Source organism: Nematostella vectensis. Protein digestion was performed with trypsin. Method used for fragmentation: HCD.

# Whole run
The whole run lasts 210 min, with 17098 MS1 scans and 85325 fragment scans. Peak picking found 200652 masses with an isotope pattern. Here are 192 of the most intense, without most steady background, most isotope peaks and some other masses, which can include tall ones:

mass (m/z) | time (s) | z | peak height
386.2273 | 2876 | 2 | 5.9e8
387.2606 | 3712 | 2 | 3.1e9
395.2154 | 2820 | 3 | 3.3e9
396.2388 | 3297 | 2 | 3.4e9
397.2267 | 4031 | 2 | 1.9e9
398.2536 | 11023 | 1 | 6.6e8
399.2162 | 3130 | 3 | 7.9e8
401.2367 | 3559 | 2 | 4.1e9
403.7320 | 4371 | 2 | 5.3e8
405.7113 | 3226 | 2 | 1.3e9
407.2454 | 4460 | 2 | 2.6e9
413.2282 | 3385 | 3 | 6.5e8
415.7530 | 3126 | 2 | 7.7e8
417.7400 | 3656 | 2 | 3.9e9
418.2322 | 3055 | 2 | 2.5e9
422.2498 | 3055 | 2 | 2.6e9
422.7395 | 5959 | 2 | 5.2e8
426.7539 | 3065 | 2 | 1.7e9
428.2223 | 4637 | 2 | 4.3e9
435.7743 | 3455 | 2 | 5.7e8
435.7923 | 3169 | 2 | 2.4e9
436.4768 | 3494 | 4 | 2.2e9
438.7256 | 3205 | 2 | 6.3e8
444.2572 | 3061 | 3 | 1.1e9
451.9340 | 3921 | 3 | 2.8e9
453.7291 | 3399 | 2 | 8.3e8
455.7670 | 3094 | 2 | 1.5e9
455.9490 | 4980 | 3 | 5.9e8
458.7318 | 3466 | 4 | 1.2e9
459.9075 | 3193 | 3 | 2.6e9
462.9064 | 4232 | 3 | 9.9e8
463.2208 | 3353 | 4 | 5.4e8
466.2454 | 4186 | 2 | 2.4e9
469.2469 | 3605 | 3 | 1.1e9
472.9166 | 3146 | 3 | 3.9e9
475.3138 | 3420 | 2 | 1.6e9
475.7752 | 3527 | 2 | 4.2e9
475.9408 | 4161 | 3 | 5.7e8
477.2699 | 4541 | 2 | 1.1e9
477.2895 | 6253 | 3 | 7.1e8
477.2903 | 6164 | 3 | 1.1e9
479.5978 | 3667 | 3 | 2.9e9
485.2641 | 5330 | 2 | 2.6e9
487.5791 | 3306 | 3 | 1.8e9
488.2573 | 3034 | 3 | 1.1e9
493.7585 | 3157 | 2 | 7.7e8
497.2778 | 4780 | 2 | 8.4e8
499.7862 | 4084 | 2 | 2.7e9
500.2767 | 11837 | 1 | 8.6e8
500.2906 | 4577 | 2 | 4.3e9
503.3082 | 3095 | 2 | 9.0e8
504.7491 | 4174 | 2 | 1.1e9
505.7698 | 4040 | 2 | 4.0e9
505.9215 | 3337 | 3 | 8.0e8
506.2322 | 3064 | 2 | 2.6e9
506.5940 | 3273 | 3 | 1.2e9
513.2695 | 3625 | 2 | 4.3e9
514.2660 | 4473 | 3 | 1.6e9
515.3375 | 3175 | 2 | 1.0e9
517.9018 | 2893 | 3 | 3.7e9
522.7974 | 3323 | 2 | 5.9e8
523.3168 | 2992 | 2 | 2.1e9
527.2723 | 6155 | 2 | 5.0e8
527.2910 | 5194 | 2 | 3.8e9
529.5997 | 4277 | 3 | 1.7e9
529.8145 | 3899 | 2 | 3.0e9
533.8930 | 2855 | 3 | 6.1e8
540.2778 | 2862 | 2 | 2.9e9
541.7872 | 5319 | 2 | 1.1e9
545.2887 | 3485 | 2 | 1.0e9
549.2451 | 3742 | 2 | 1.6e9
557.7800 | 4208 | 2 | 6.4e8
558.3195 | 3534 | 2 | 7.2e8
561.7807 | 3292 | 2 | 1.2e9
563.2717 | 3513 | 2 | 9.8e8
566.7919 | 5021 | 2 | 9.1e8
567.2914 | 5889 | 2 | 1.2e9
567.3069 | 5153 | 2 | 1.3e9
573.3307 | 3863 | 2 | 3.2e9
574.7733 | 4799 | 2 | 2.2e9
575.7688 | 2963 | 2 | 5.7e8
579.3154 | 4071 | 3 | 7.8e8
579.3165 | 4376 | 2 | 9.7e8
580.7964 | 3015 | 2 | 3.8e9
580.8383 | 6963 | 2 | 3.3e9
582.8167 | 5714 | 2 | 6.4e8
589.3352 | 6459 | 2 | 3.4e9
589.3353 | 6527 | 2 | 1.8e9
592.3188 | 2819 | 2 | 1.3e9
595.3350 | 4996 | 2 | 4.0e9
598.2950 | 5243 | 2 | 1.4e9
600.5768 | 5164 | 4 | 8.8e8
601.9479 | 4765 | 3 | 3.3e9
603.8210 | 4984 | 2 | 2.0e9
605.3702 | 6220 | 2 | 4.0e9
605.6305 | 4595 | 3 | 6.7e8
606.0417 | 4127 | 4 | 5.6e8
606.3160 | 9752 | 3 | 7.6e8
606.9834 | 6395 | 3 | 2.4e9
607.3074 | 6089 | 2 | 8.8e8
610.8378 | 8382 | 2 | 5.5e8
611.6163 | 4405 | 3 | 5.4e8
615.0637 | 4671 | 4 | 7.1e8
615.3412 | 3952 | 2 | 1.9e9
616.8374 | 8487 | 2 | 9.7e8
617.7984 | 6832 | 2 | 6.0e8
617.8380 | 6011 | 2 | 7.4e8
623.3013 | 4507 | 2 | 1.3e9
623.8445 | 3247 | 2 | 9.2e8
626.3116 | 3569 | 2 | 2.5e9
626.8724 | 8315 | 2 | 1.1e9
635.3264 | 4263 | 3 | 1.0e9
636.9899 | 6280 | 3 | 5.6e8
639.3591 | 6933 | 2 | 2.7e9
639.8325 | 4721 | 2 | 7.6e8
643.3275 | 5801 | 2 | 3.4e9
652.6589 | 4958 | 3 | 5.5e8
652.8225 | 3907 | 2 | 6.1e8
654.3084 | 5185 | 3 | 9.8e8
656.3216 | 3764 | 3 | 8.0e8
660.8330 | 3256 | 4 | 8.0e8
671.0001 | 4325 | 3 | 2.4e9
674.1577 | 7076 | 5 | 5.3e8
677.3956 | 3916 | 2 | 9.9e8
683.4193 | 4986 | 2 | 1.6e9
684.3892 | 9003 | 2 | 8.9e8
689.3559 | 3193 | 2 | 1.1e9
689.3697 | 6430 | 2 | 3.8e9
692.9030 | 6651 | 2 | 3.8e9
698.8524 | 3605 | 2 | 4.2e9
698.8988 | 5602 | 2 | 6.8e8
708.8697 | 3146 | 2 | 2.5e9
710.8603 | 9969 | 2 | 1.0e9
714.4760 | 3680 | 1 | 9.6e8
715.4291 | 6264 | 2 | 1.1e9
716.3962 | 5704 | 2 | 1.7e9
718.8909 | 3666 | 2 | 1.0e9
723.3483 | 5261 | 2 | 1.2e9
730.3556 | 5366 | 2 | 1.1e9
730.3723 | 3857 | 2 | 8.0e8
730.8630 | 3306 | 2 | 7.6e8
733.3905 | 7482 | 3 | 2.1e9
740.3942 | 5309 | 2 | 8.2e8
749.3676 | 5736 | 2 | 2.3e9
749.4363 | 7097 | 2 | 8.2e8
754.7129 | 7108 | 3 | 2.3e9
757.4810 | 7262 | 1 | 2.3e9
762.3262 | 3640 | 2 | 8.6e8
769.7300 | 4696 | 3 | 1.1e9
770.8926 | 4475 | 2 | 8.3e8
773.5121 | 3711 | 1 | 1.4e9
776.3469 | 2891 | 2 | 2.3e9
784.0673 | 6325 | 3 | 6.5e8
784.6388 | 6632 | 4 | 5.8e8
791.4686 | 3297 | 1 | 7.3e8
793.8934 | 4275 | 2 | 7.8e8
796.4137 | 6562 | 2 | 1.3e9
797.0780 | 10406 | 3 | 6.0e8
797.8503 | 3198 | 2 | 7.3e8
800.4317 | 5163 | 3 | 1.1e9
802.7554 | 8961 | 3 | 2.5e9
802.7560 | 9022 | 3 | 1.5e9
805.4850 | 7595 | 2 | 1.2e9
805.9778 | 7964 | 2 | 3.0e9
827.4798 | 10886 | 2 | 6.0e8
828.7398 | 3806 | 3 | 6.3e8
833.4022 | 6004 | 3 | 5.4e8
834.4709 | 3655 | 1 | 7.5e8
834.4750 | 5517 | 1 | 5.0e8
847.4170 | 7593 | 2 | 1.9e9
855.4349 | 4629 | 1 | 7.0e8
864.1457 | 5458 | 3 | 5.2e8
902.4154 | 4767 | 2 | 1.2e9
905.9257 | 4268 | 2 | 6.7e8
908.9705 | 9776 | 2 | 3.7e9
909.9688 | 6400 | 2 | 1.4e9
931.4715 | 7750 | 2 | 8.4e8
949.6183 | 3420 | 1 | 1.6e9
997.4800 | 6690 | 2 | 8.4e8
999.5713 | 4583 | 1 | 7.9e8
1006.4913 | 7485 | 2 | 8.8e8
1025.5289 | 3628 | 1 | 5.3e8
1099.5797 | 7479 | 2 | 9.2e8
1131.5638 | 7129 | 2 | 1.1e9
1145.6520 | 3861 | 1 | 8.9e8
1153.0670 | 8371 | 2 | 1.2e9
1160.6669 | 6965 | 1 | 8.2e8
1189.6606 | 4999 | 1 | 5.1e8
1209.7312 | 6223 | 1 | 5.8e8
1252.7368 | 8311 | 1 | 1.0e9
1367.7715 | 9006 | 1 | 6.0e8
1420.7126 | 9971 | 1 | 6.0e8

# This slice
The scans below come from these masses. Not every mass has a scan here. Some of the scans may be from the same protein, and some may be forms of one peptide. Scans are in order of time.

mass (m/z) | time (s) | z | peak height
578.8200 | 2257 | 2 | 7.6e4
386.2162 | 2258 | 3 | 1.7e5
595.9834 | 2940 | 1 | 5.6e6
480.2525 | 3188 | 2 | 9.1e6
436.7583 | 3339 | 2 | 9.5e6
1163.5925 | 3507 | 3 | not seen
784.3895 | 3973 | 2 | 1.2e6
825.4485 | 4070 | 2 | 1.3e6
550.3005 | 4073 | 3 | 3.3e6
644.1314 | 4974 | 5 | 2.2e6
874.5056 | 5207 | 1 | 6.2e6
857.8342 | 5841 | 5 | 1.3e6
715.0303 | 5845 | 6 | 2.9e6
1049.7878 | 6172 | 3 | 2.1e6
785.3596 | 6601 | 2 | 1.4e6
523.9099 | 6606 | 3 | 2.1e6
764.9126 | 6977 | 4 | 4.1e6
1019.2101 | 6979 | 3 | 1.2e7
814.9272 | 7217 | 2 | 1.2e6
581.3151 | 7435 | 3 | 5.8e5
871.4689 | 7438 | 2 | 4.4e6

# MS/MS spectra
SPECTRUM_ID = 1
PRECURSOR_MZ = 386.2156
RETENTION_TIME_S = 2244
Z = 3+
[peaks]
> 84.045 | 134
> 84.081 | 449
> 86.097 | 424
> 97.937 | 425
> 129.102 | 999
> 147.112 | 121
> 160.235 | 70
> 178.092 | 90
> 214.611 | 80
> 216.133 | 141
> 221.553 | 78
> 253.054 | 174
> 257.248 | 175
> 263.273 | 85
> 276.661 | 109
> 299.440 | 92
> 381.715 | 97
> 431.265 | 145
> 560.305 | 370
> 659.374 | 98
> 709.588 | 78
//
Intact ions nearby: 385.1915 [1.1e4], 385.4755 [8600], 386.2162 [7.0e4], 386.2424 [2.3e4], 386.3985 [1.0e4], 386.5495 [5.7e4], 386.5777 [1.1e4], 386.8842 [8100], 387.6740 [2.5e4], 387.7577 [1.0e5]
Ions assigned:
y1 +K: 147.112
y4 +NAV: 431.265
y5 +E: 560.305
y6 +V: 659.374
b2 +SK: 216.133
y1-H2O: 129.102
imm. E-H2O: 84.045
imm. K-NH3: 84.081
Putative peptide: SKPGQVENAVK
Confidence: 99%
Close rivals: none
Protein: NADP-dependent oxidoreductase domain-containing protein (NEMVEDRAFT_v1g181888, A7RTW5)

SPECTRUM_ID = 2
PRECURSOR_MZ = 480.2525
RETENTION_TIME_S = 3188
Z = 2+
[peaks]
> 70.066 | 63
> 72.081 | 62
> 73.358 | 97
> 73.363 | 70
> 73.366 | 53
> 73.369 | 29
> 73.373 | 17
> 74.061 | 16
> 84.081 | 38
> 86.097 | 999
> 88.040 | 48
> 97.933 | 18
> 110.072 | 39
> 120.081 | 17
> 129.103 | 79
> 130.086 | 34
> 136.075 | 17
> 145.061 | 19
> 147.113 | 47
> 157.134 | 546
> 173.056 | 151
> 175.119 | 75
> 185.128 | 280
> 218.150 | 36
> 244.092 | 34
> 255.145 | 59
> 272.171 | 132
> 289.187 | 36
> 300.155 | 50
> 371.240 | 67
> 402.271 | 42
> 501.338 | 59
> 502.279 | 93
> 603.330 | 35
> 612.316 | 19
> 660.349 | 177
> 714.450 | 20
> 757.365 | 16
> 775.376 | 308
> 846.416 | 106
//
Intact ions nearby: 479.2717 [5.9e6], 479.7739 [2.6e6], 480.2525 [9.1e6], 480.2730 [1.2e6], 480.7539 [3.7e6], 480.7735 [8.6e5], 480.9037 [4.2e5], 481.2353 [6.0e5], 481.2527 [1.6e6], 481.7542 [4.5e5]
Ions assigned:
y1 +R: 175.119
y2 +P: 272.171
y3 +V: 371.240
y4 +M: 502.279
y5 +T: 603.330
y6 +G: 660.349
y7 +D: 775.376
y8 +A: 846.416
b2 +LA: 185.128
b3 +D: 300.155
y2-NH3: 255.145
y7-H2O: 757.365
a2: 157.134
imm. P: 70.066
imm. V: 72.081
imm. T: 74.061
imm. L/I: 86.097
imm. D: 88.040
Putative peptide: LADGTMVPR
Confidence: 99%
Close rivals: none
Protein: NADP-dependent oxidoreductase domain-containing protein (NEMVEDRAFT_v1g181888, A7RTW5)
Likely co-fragmented peptide: DGANVVIAAK/2 at m/z 479.27, with y1 147.113, b2 173.056, y2 218.150, b3 244.092, y3 289.187, y4 402.271, y5 501.338, y7 714.450

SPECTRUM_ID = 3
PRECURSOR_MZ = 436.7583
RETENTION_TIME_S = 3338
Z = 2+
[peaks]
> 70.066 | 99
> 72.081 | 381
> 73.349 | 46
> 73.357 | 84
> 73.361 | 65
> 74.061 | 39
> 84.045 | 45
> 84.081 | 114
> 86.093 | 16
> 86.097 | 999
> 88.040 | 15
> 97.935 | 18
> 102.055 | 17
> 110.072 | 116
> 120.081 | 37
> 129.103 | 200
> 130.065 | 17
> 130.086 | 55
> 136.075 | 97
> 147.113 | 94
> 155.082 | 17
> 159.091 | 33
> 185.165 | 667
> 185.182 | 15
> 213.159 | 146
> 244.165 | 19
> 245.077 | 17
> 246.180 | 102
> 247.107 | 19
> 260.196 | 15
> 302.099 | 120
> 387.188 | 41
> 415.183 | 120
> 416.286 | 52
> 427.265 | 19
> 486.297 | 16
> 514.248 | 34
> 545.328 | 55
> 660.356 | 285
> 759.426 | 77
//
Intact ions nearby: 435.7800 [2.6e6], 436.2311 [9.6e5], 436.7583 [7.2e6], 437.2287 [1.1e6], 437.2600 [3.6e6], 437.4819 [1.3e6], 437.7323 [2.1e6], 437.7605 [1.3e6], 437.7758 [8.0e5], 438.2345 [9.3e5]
Ions assigned:
y1 +K: 147.113
y2 +V: 246.180
y4 +GL: 416.286
y5 +E: 545.328
y6 +D: 660.356
y7 +V: 759.426
b2 +LV: 213.159
b5 +DEG: 514.248
y1-H2O: 129.103
y1-NH3: 130.086
a2: 185.165
internal DE: 245.077
internal DEG: 302.099
internal DEGL: 415.183
imm. V: 72.081
imm. E-H2O: 84.045
imm. K-NH3: 84.081
imm. L/I: 86.097
imm. D: 88.040
imm. E: 102.055
Putative peptide: LVDEGLVK
Confidence: 99%
Close rivals: none
Protein: NADP-dependent oxidoreductase domain-containing protein (NEMVEDRAFT_v1g181888, A7RTW5)

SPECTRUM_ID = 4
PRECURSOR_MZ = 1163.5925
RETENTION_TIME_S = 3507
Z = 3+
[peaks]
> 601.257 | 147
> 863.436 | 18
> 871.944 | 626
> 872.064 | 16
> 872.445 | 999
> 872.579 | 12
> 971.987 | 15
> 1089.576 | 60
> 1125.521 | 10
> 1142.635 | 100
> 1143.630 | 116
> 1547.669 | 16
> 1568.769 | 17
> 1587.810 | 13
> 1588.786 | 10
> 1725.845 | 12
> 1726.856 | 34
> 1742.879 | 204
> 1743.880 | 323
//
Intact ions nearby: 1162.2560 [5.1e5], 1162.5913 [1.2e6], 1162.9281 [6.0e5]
Ions assigned: none made
Putative peptide: none found

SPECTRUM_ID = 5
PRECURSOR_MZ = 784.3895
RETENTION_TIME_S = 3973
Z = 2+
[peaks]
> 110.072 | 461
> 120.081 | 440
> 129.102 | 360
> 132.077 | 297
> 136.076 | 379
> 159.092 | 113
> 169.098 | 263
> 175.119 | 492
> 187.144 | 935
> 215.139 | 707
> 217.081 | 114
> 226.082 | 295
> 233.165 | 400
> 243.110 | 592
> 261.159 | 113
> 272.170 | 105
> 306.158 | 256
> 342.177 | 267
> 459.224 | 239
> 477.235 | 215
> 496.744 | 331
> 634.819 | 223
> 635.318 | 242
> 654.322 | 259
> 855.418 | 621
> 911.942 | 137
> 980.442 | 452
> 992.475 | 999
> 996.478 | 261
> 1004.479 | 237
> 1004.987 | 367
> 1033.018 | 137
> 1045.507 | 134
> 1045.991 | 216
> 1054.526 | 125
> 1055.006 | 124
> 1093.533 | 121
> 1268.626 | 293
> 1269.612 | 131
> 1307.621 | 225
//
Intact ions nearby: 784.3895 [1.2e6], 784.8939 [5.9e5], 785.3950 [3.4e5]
Ions assigned:
y1 +R: 175.119
y7: 855.418
y8 +H: 992.475
y8++: 496.744
y11 +DTV: 1307.621
y11++: 654.322
b2 +FI: 261.159
b4 +DT: 477.235
b4-H2O: 459.224
a2: 233.165
internal TI-CO: 187.144
internal TI: 215.139
internal DT: 217.081
imm. H: 110.072
imm. F: 120.081
imm. Y: 136.076
Putative peptide: FIDTVHSYSETIR
Confidence: 80%
Close rivals: none
Protein: Uroporphyrinogen decarboxylase (NEMVEDRAFT_v1g190553, A7SJQ0), if the peptide is right

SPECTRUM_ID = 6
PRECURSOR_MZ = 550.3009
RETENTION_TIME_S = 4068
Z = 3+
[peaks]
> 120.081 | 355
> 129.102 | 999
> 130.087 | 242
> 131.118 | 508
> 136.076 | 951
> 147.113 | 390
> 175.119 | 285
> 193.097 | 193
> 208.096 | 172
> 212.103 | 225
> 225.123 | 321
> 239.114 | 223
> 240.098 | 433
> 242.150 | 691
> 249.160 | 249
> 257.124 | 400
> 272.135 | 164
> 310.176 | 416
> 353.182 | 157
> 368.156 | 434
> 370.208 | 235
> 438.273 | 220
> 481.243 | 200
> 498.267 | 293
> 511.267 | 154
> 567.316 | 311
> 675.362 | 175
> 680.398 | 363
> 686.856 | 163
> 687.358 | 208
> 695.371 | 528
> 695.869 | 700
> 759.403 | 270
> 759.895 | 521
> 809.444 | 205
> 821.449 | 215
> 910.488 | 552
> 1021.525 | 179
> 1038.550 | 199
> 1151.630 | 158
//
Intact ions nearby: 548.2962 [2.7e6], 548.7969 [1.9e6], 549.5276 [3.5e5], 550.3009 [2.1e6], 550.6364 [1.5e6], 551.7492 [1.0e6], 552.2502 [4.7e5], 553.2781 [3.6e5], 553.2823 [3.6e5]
Ions assigned:
y1 +K: 147.113
y2 +Y: 310.176
y3 +K: 438.273
y4 +E: 567.316
y5 +L: 680.398
y6 +E: 809.444
y7 +T: 910.488
y8 +Q: 1038.550
y9 +L: 1151.630
b2 +IQ: 242.150
b3 +Q: 370.208
b4 +Q: 498.267
y1-H2O: 129.102
y1-NH3: 130.087
y8-NH3: 1021.525
y8-NH3++: 511.267
y11-H2O++: 695.371
y11-NH3++: 695.869
y12-H2O++: 759.403
y12-NH3++: 759.895
b2-NH3: 225.123
b3-NH3: 353.182
b4-NH3: 481.243
internal QQ: 257.124
imm. Y: 136.076
Putative peptide: IQQQLQTELEKYK
Confidence: 99%
Close rivals: none
Protein: Prefoldin subunit 6 (NEMVEDRAFT_v1g248362, A7T0K8)

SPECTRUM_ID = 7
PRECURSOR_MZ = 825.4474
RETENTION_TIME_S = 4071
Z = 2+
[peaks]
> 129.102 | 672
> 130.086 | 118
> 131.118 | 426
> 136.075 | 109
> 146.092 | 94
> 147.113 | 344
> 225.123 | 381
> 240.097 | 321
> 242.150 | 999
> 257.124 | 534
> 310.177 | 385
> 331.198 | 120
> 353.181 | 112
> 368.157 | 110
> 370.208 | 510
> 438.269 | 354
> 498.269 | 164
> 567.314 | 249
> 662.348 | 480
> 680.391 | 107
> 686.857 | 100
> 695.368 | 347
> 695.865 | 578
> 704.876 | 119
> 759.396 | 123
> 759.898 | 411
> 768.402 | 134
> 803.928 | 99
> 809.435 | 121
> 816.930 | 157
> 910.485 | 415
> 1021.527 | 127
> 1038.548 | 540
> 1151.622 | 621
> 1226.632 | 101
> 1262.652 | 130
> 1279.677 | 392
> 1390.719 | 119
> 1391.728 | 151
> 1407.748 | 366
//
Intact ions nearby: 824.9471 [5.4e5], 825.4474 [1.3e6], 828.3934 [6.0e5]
Ions assigned:
y1 +K: 147.113
y2 +Y: 310.177
y3 +K: 438.269
y4 +E: 567.314
y5 +L: 680.391
y6 +E: 809.435
y7 +T: 910.485
y8 +Q: 1038.548
y9 +L: 1151.622
y10 +Q: 1279.677
y11 +Q: 1407.748
y12++ +Q: 768.402
b2 +IQ: 242.150
b3 +Q: 370.208
b4 +Q: 498.269
y1-H2O: 129.102
y1-NH3: 130.086
y8-NH3: 1021.527
y10-NH3: 1262.652
y11-NH3: 1390.719
y11-H2O++: 695.368
y11-NH3++: 695.865
y12-H2O++: 759.396
y12-NH3++: 759.898
b2-NH3: 225.123
b3-NH3: 353.181
internal QQ: 257.124
imm. Y: 136.075
y11-NH3 iso1: 1391.728
Putative peptide: IQQQLQTELEKYK picked at isotope +1
Confidence: 99%
Close rivals: none
Protein: Prefoldin subunit 6 (NEMVEDRAFT_v1g248362, A7T0K8)

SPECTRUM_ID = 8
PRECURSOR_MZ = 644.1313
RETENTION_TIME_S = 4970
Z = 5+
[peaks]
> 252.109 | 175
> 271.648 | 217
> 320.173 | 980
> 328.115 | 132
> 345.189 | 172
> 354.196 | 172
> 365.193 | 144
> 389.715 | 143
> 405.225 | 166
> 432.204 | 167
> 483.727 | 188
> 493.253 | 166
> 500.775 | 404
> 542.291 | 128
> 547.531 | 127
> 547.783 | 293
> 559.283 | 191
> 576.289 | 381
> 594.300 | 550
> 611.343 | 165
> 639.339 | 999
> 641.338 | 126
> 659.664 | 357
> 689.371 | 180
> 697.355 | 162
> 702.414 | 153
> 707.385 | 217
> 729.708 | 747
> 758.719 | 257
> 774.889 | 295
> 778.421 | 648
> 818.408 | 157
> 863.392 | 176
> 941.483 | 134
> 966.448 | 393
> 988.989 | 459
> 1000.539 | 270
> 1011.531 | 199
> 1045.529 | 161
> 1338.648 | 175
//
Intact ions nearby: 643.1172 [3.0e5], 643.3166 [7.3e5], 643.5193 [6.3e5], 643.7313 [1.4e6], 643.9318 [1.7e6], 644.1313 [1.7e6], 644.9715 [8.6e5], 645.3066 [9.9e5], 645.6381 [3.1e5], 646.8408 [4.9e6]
Ions assigned:
y3 +VMR: 405.225
y4 +H: 542.291
y4++: 271.648
y5 +P: 639.339
y5++: 320.173
y8 +PDD: 966.448
y8++: 483.727
y17++: 988.989
y17+++: 659.664
y18++ +L: 1045.529
y18+++: 697.355
y19+++ +P: 729.708
y20+++ +S: 758.719
b2 +HN: 252.109
b3 +I: 365.193
b4 +Q: 493.253
b5 +T: 594.300
b6 +I: 707.385
b6++: 354.196
b7 +A: 778.421
b7++: 389.715
b8 +Y: 941.483
b5-H2O: 576.289
b6-H2O: 689.371
b6-H2O++: 345.189
internal PDD: 328.115
Putative peptide: HNIQTIAYSPLGSLDRPWAKPDDPHVMR picked at isotope +2
Confidence: 99%
Close rivals: none
Protein: NADP-dependent oxidoreductase domain-containing protein (NEMVEDRAFT_v1g181888, A7RTW5)

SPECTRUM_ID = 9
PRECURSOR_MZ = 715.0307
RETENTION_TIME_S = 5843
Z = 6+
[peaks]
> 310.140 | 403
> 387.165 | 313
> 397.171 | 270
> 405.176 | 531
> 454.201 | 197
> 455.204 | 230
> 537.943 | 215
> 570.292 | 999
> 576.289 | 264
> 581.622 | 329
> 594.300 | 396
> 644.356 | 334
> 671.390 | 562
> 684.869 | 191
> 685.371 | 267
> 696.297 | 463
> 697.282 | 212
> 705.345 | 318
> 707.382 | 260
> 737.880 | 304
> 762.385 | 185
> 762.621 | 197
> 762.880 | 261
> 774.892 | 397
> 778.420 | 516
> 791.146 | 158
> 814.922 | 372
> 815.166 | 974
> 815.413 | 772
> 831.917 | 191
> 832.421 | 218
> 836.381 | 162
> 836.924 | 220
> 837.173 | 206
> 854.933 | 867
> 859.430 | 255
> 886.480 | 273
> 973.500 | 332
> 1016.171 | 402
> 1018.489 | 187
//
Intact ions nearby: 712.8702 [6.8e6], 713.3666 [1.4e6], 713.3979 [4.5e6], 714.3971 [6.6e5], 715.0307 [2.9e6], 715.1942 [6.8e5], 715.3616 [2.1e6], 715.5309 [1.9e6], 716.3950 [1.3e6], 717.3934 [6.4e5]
Ions assigned:
y13++: 737.880
y14+++ +H: 537.943
y15++ +P: 854.933
y15+++: 570.292
y18++ +PDD: 1018.489
y27+++: 1016.171
b5: 594.300
b6 +I: 707.382
b7 +A: 778.420
b23+++: 859.430
b5-H2O: 576.289
Putative peptide: HNIQTIAYSPLGSLDRPWAKPDDPHVMRDPTMVALADR picked at isotope +1
Confidence: 60%
Close rivals: none
Protein: NADP-dependent oxidoreductase domain-containing protein (NEMVEDRAFT_v1g181888, A7RTW5), if the peptide is right

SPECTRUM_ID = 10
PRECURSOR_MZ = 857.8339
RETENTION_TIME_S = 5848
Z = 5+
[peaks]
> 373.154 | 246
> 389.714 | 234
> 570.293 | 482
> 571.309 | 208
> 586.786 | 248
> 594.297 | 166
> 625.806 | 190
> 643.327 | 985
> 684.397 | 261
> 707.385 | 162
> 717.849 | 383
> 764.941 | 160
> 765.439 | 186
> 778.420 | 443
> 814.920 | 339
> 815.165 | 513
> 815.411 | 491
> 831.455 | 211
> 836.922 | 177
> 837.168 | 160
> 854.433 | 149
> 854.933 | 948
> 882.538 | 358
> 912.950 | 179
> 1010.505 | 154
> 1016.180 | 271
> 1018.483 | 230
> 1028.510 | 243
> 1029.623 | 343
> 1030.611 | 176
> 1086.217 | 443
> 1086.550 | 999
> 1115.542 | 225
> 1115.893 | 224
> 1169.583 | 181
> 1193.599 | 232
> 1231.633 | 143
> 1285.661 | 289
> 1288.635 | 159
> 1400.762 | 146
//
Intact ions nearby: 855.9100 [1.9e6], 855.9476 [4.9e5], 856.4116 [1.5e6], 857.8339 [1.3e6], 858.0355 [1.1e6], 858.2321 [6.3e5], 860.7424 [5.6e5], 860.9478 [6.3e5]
Ions assigned:
y15++: 854.933
y15+++: 570.293
y18++ +PDD: 1018.483
y27+++: 1016.180
y29+++ +PL: 1086.217
y31+++ +YS: 1169.583
b5: 594.297
b6 +I: 707.385
b7 +A: 778.420
b7++: 389.714
b9 +YS: 1028.510
b23++: 1288.635
b9-H2O: 1010.505
y29+++ iso1: 1086.550
Putative peptide: HNIQTIAYSPLGSLDRPWAKPDDPHVMRDPTMVALADR picked at isotope +1
Confidence: 40%
Close rivals: none
Protein: NADP-dependent oxidoreductase domain-containing protein (NEMVEDRAFT_v1g181888, A7RTW5), if the peptide is right

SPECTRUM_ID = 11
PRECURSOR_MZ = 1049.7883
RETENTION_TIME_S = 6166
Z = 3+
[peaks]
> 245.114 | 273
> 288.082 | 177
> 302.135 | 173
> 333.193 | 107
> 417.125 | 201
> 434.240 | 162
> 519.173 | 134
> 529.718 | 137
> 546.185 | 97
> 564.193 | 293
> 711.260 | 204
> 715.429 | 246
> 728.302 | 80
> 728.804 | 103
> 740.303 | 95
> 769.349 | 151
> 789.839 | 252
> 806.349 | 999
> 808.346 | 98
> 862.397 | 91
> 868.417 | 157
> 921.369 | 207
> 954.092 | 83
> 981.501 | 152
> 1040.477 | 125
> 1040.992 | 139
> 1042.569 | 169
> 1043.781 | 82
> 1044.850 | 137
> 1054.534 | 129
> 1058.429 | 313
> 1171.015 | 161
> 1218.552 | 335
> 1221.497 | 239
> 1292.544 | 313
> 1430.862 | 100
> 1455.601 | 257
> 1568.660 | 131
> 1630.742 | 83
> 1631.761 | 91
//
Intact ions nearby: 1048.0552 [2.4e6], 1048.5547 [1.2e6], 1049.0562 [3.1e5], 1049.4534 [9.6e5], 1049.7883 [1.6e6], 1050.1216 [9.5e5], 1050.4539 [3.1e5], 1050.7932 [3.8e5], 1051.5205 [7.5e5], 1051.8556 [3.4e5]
Ions assigned:
y2 +WK: 333.193
y3 +T: 434.240
y6 +PC[+57.0215]D: 806.349
y7 +D: 921.369
y8 +H: 1058.429
y8++: 529.718
y9 +Y: 1221.497
y10 +A: 1292.544
y11 +Y: 1455.601
y11++: 728.302
y12 +L: 1568.660
y20++: 1218.552
b3 +DGD: 288.082
b4 +E: 417.125
b5 +F: 564.193
b6 +F: 711.260
b13++: 740.303
b14++ +V: 789.839
b20++: 1171.015
b5-H2O: 546.185
p-NH3+++: 1043.781
y11++ iso1: 728.804
Putative peptide: DGDEFFPKDEQGNVLYAYHDPC[+57.0215]DTWK picked at isotope +1
Confidence: 99%
Close rivals: none
Protein: NADP-dependent oxidoreductase domain-containing protein (NEMVEDRAFT_v1g181888, A7RTW5)

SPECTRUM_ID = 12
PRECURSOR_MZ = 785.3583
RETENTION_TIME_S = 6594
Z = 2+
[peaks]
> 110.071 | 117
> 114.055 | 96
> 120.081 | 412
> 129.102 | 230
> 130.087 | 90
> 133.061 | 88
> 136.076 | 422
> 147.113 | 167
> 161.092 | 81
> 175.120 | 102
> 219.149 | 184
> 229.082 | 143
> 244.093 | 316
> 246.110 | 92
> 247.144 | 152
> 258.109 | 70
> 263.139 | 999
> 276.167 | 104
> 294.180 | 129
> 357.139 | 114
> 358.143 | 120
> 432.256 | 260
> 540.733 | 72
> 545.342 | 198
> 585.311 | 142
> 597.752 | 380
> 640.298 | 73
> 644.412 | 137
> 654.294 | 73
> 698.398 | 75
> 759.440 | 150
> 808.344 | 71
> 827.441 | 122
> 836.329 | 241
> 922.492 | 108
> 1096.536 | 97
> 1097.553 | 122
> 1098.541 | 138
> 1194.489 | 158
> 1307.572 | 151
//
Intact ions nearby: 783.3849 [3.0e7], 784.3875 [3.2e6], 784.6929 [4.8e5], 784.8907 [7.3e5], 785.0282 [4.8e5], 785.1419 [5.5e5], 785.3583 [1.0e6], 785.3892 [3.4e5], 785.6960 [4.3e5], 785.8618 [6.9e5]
Ions assigned:
y2 +PF: 263.139
b7: 836.329
b9++ +PF: 540.733
b10 +N: 1194.489
b10++: 597.752
b11 +I: 1307.572
b11++: 654.294
imm. H: 110.071
imm. F: 120.081
imm. Y: 136.076
Putative peptide: DGEHPHYPFNIPF
Confidence: 90%
Close rivals: none
Protein: NADP-dependent oxidoreductase domain-containing protein (NEMVEDRAFT_v1g181888, A7RTW5)

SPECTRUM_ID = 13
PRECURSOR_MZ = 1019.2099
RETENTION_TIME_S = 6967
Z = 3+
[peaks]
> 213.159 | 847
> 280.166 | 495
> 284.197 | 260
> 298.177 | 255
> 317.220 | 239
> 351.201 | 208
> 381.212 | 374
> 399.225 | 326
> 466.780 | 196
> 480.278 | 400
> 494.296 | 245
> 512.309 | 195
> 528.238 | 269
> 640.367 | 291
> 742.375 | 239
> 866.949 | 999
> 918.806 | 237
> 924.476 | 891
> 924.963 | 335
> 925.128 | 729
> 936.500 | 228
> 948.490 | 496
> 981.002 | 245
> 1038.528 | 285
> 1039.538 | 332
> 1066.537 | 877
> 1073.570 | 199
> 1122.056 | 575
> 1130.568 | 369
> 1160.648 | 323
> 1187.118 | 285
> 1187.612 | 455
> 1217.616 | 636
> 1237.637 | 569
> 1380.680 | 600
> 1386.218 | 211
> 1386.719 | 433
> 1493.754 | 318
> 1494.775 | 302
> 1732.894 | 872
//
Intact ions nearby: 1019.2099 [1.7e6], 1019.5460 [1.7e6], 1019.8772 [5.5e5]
Ions assigned:
y3 +AVK: 317.220
y4 +Y: 480.278
y8: 936.500
y9 +H: 1073.570
y11 +GS: 1217.616
y12 +Y: 1380.680
y13 +L: 1493.754
y16 +PAA: 1732.894
y16++: 866.949
y17++ +D: 924.476
y18++ +L: 981.002
y20++ +GN: 1066.537
y21++ +Q: 1130.568
y22++ +L: 1187.118
y23++ +T: 1237.637
y26++ +PTV: 1386.218
b2 +IV: 213.159
b3 +A: 284.197
y21-NH3++: 1122.056
internal PTV-H2O: 280.166
internal PTV: 298.177
internal PTVT: 399.225
internal PTVTL: 512.309
internal PTVTLQ: 640.367
y22++ iso1: 1187.612
y26++ iso1: 1386.719
Putative peptide: IVAPTVTLQGNLDPAALYGSHEDIVYAVK picked at isotope +1
Confidence: 99%
Close rivals: none
Protein: Uroporphyrinogen decarboxylase (NEMVEDRAFT_v1g190553, A7SJQ0)

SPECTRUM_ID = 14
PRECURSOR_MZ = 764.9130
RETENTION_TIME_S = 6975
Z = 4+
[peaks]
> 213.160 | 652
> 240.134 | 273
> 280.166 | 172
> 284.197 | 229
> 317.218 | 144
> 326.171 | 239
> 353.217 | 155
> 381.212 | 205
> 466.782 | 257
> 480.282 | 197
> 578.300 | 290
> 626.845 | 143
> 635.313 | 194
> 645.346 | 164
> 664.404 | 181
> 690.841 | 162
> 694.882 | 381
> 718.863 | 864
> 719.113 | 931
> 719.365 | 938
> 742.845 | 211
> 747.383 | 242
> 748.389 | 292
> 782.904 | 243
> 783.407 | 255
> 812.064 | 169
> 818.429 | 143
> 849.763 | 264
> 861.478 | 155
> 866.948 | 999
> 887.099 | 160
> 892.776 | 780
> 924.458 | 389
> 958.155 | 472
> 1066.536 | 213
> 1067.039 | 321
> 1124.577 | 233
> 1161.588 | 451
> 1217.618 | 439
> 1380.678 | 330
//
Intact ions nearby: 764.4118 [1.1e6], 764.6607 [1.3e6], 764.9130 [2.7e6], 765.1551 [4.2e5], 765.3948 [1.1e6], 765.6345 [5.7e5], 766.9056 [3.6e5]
Ions assigned:
y3 +AVK: 317.218
y4 +Y: 480.282
y11: 1217.618
y12 +Y: 1380.678
y12++: 690.841
y13++ +L: 747.383
y14++ +A: 782.904
y15++ +A: 818.429
y16++ +P: 866.948
y16+++: 578.300
y17++ +D: 924.458
y20++ +GNL: 1066.536
b2 +IV: 213.160
b3 +A: 284.197
b22++: 1124.577
b7-H2O: 664.404
internal PAA: 240.134
internal LDP: 326.171
internal PAAL: 353.217
y14++ iso1: 783.407
y20++ iso1: 1067.039
Putative peptide: IVAPTVTLQGNLDPAALYGSHEDIVYAVK picked at isotope +2
Confidence: 90%
Close rivals: none
Protein: Uroporphyrinogen decarboxylase (NEMVEDRAFT_v1g190553, A7SJQ0)

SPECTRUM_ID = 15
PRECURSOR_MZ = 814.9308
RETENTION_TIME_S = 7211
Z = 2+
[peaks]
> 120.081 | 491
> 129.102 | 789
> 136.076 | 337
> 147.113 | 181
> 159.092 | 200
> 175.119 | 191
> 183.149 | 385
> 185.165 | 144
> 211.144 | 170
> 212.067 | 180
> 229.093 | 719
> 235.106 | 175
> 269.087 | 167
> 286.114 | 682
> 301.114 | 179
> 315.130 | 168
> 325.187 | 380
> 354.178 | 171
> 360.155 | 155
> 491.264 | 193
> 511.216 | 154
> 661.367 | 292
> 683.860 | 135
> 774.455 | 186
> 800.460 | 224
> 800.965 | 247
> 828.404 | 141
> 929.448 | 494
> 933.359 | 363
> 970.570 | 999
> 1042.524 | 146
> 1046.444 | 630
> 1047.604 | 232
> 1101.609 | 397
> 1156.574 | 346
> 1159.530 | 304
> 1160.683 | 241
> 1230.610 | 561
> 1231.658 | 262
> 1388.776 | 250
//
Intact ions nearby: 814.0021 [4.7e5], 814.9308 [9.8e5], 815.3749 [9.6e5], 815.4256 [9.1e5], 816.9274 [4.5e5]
Ions assigned:
y1 +K: 147.113
y4 +GTW: 491.264
y6 +GL: 661.367
y7 +L: 774.455
y9 +PV: 970.570
y10 +M: 1101.609
b2 +NN: 229.093
b3 +G: 286.114
y1-H2O: 129.102
b2-NH3: 212.067
b3-NH3: 269.087
b5-NH3: 511.216
imm. W: 159.092
Putative peptide: NNGLEMPVLGLGTWK
Confidence: 99%
Close rivals: none
Protein: NADP-dependent oxidoreductase domain-containing protein (NEMVEDRAFT_v1g181888, A7RTW5)

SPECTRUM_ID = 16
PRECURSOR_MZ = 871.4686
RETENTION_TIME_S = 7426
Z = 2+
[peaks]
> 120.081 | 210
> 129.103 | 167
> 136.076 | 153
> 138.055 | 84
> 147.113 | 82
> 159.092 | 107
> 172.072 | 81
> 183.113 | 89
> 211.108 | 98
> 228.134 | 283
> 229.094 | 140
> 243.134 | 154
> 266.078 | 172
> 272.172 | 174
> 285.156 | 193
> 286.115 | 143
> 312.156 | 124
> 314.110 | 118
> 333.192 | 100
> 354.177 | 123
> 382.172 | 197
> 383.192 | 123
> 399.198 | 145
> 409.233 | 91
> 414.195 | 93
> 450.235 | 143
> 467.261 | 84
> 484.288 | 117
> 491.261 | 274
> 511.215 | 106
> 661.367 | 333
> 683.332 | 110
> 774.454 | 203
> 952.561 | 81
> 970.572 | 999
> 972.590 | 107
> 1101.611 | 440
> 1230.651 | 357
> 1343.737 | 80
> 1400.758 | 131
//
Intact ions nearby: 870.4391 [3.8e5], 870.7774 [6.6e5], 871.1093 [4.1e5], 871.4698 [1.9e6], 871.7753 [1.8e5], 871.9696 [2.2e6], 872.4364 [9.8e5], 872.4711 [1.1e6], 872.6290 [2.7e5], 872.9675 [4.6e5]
Compared with scan 15, this peptide measures about 113.08 Da heavier. The peaks in common include scan 15's y1, y4, y6, y7, y9 and y10. Moved by the same mass: scan 15's b3 to 399.198 (b4 here).
Ions assigned:
y1 +K: 147.113
y2 +W: 333.192
y4 +GT: 491.261
y6 +GL: 661.367
y7 +L: 774.454
y9 +PV: 970.572
y10 +M: 1101.611
y11 +E: 1230.651
y12 +L: 1343.737
y13 +G: 1400.758
b2 +LN: 228.134
b4 +NG: 399.198
y1-H2O: 129.103
y9-H2O: 952.561
b2-NH3: 211.108
b4-NH3: 382.172
internal NG: 172.072
internal NN: 229.094
internal LE: 243.134
internal NGL: 285.156
internal NNG: 286.115
internal NGLE: 414.195
imm. W: 159.092
Putative peptide: LNNGLEMPVLGLGTWK
Confidence: 99%
Close rivals: none
Protein: NADP-dependent oxidoreductase domain-containing protein (NEMVEDRAFT_v1g181888, A7RTW5)

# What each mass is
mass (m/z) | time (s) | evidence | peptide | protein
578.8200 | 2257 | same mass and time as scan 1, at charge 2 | SKPGQVENAVK | NADP-dependent oxidoreductase domain-containing protein (A7RTW5)
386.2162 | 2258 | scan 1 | SKPGQVENAVK | NADP-dependent oxidoreductase domain-containing protein (A7RTW5)
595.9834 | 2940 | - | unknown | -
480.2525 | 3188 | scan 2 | LADGTMVPR | NADP-dependent oxidoreductase domain-containing protein (A7RTW5)
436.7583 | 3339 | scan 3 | LVDEGLVK | NADP-dependent oxidoreductase domain-containing protein (A7RTW5)
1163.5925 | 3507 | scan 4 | unknown | -
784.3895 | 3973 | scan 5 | FIDTVHSYSETIR (uncertain) | Uroporphyrinogen decarboxylase (A7SJQ0), if the peptide is right
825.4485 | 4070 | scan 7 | IQQQLQTELEKYK picked at isotope +1 | Prefoldin subunit 6 (A7T0K8)
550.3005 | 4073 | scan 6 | IQQQLQTELEKYK | Prefoldin subunit 6 (A7T0K8)
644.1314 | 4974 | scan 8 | HNIQTIAYSPLGSLDRPWAKPDDPHVMR picked at isotope +2 | NADP-dependent oxidoreductase domain-containing protein (A7RTW5)
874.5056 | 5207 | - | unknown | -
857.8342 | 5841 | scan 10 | HNIQTIAYSPLGSLDRPWAKPDDPHVMRDPTMVALADR picked at isotope +1 (only a guess) | NADP-dependent oxidoreductase domain-containing protein (A7RTW5), if the peptide is right
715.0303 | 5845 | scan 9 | HNIQTIAYSPLGSLDRPWAKPDDPHVMRDPTMVALADR picked at isotope +1 (uncertain) | NADP-dependent oxidoreductase domain-containing protein (A7RTW5), if the peptide is right
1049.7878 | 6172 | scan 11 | DGDEFFPKDEQGNVLYAYHDPC[+57.0215]DTWK picked at isotope +1 | NADP-dependent oxidoreductase domain-containing protein (A7RTW5)
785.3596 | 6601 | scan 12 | DGEHPHYPFNIPF | NADP-dependent oxidoreductase domain-containing protein (A7RTW5)
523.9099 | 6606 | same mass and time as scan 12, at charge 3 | DGEHPHYPFNIPF | NADP-dependent oxidoreductase domain-containing protein (A7RTW5)
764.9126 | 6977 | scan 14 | IVAPTVTLQGNLDPAALYGSHEDIVYAVK picked at isotope +2 | Uroporphyrinogen decarboxylase (A7SJQ0)
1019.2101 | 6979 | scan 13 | IVAPTVTLQGNLDPAALYGSHEDIVYAVK picked at isotope +1 | Uroporphyrinogen decarboxylase (A7SJQ0)
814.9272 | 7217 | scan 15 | NNGLEMPVLGLGTWK | NADP-dependent oxidoreductase domain-containing protein (A7RTW5)
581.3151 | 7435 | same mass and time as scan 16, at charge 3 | LNNGLEMPVLGLGTWK | NADP-dependent oxidoreductase domain-containing protein (A7RTW5)
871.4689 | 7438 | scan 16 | LNNGLEMPVLGLGTWK | NADP-dependent oxidoreductase domain-containing protein (A7RTW5)

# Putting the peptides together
- Scans 1, 2, 3, 8, 11, 12, 15 and 16: 8 peptides of NADP-dependent oxidoreductase domain-containing protein (NEMVEDRAFT_v1g181888, A7RTW5). These scans cover residues 6-32, 116-141, 146-153, 199-226 and 301-322 of its 322 residues. Scans 9 and 10 may belong here too.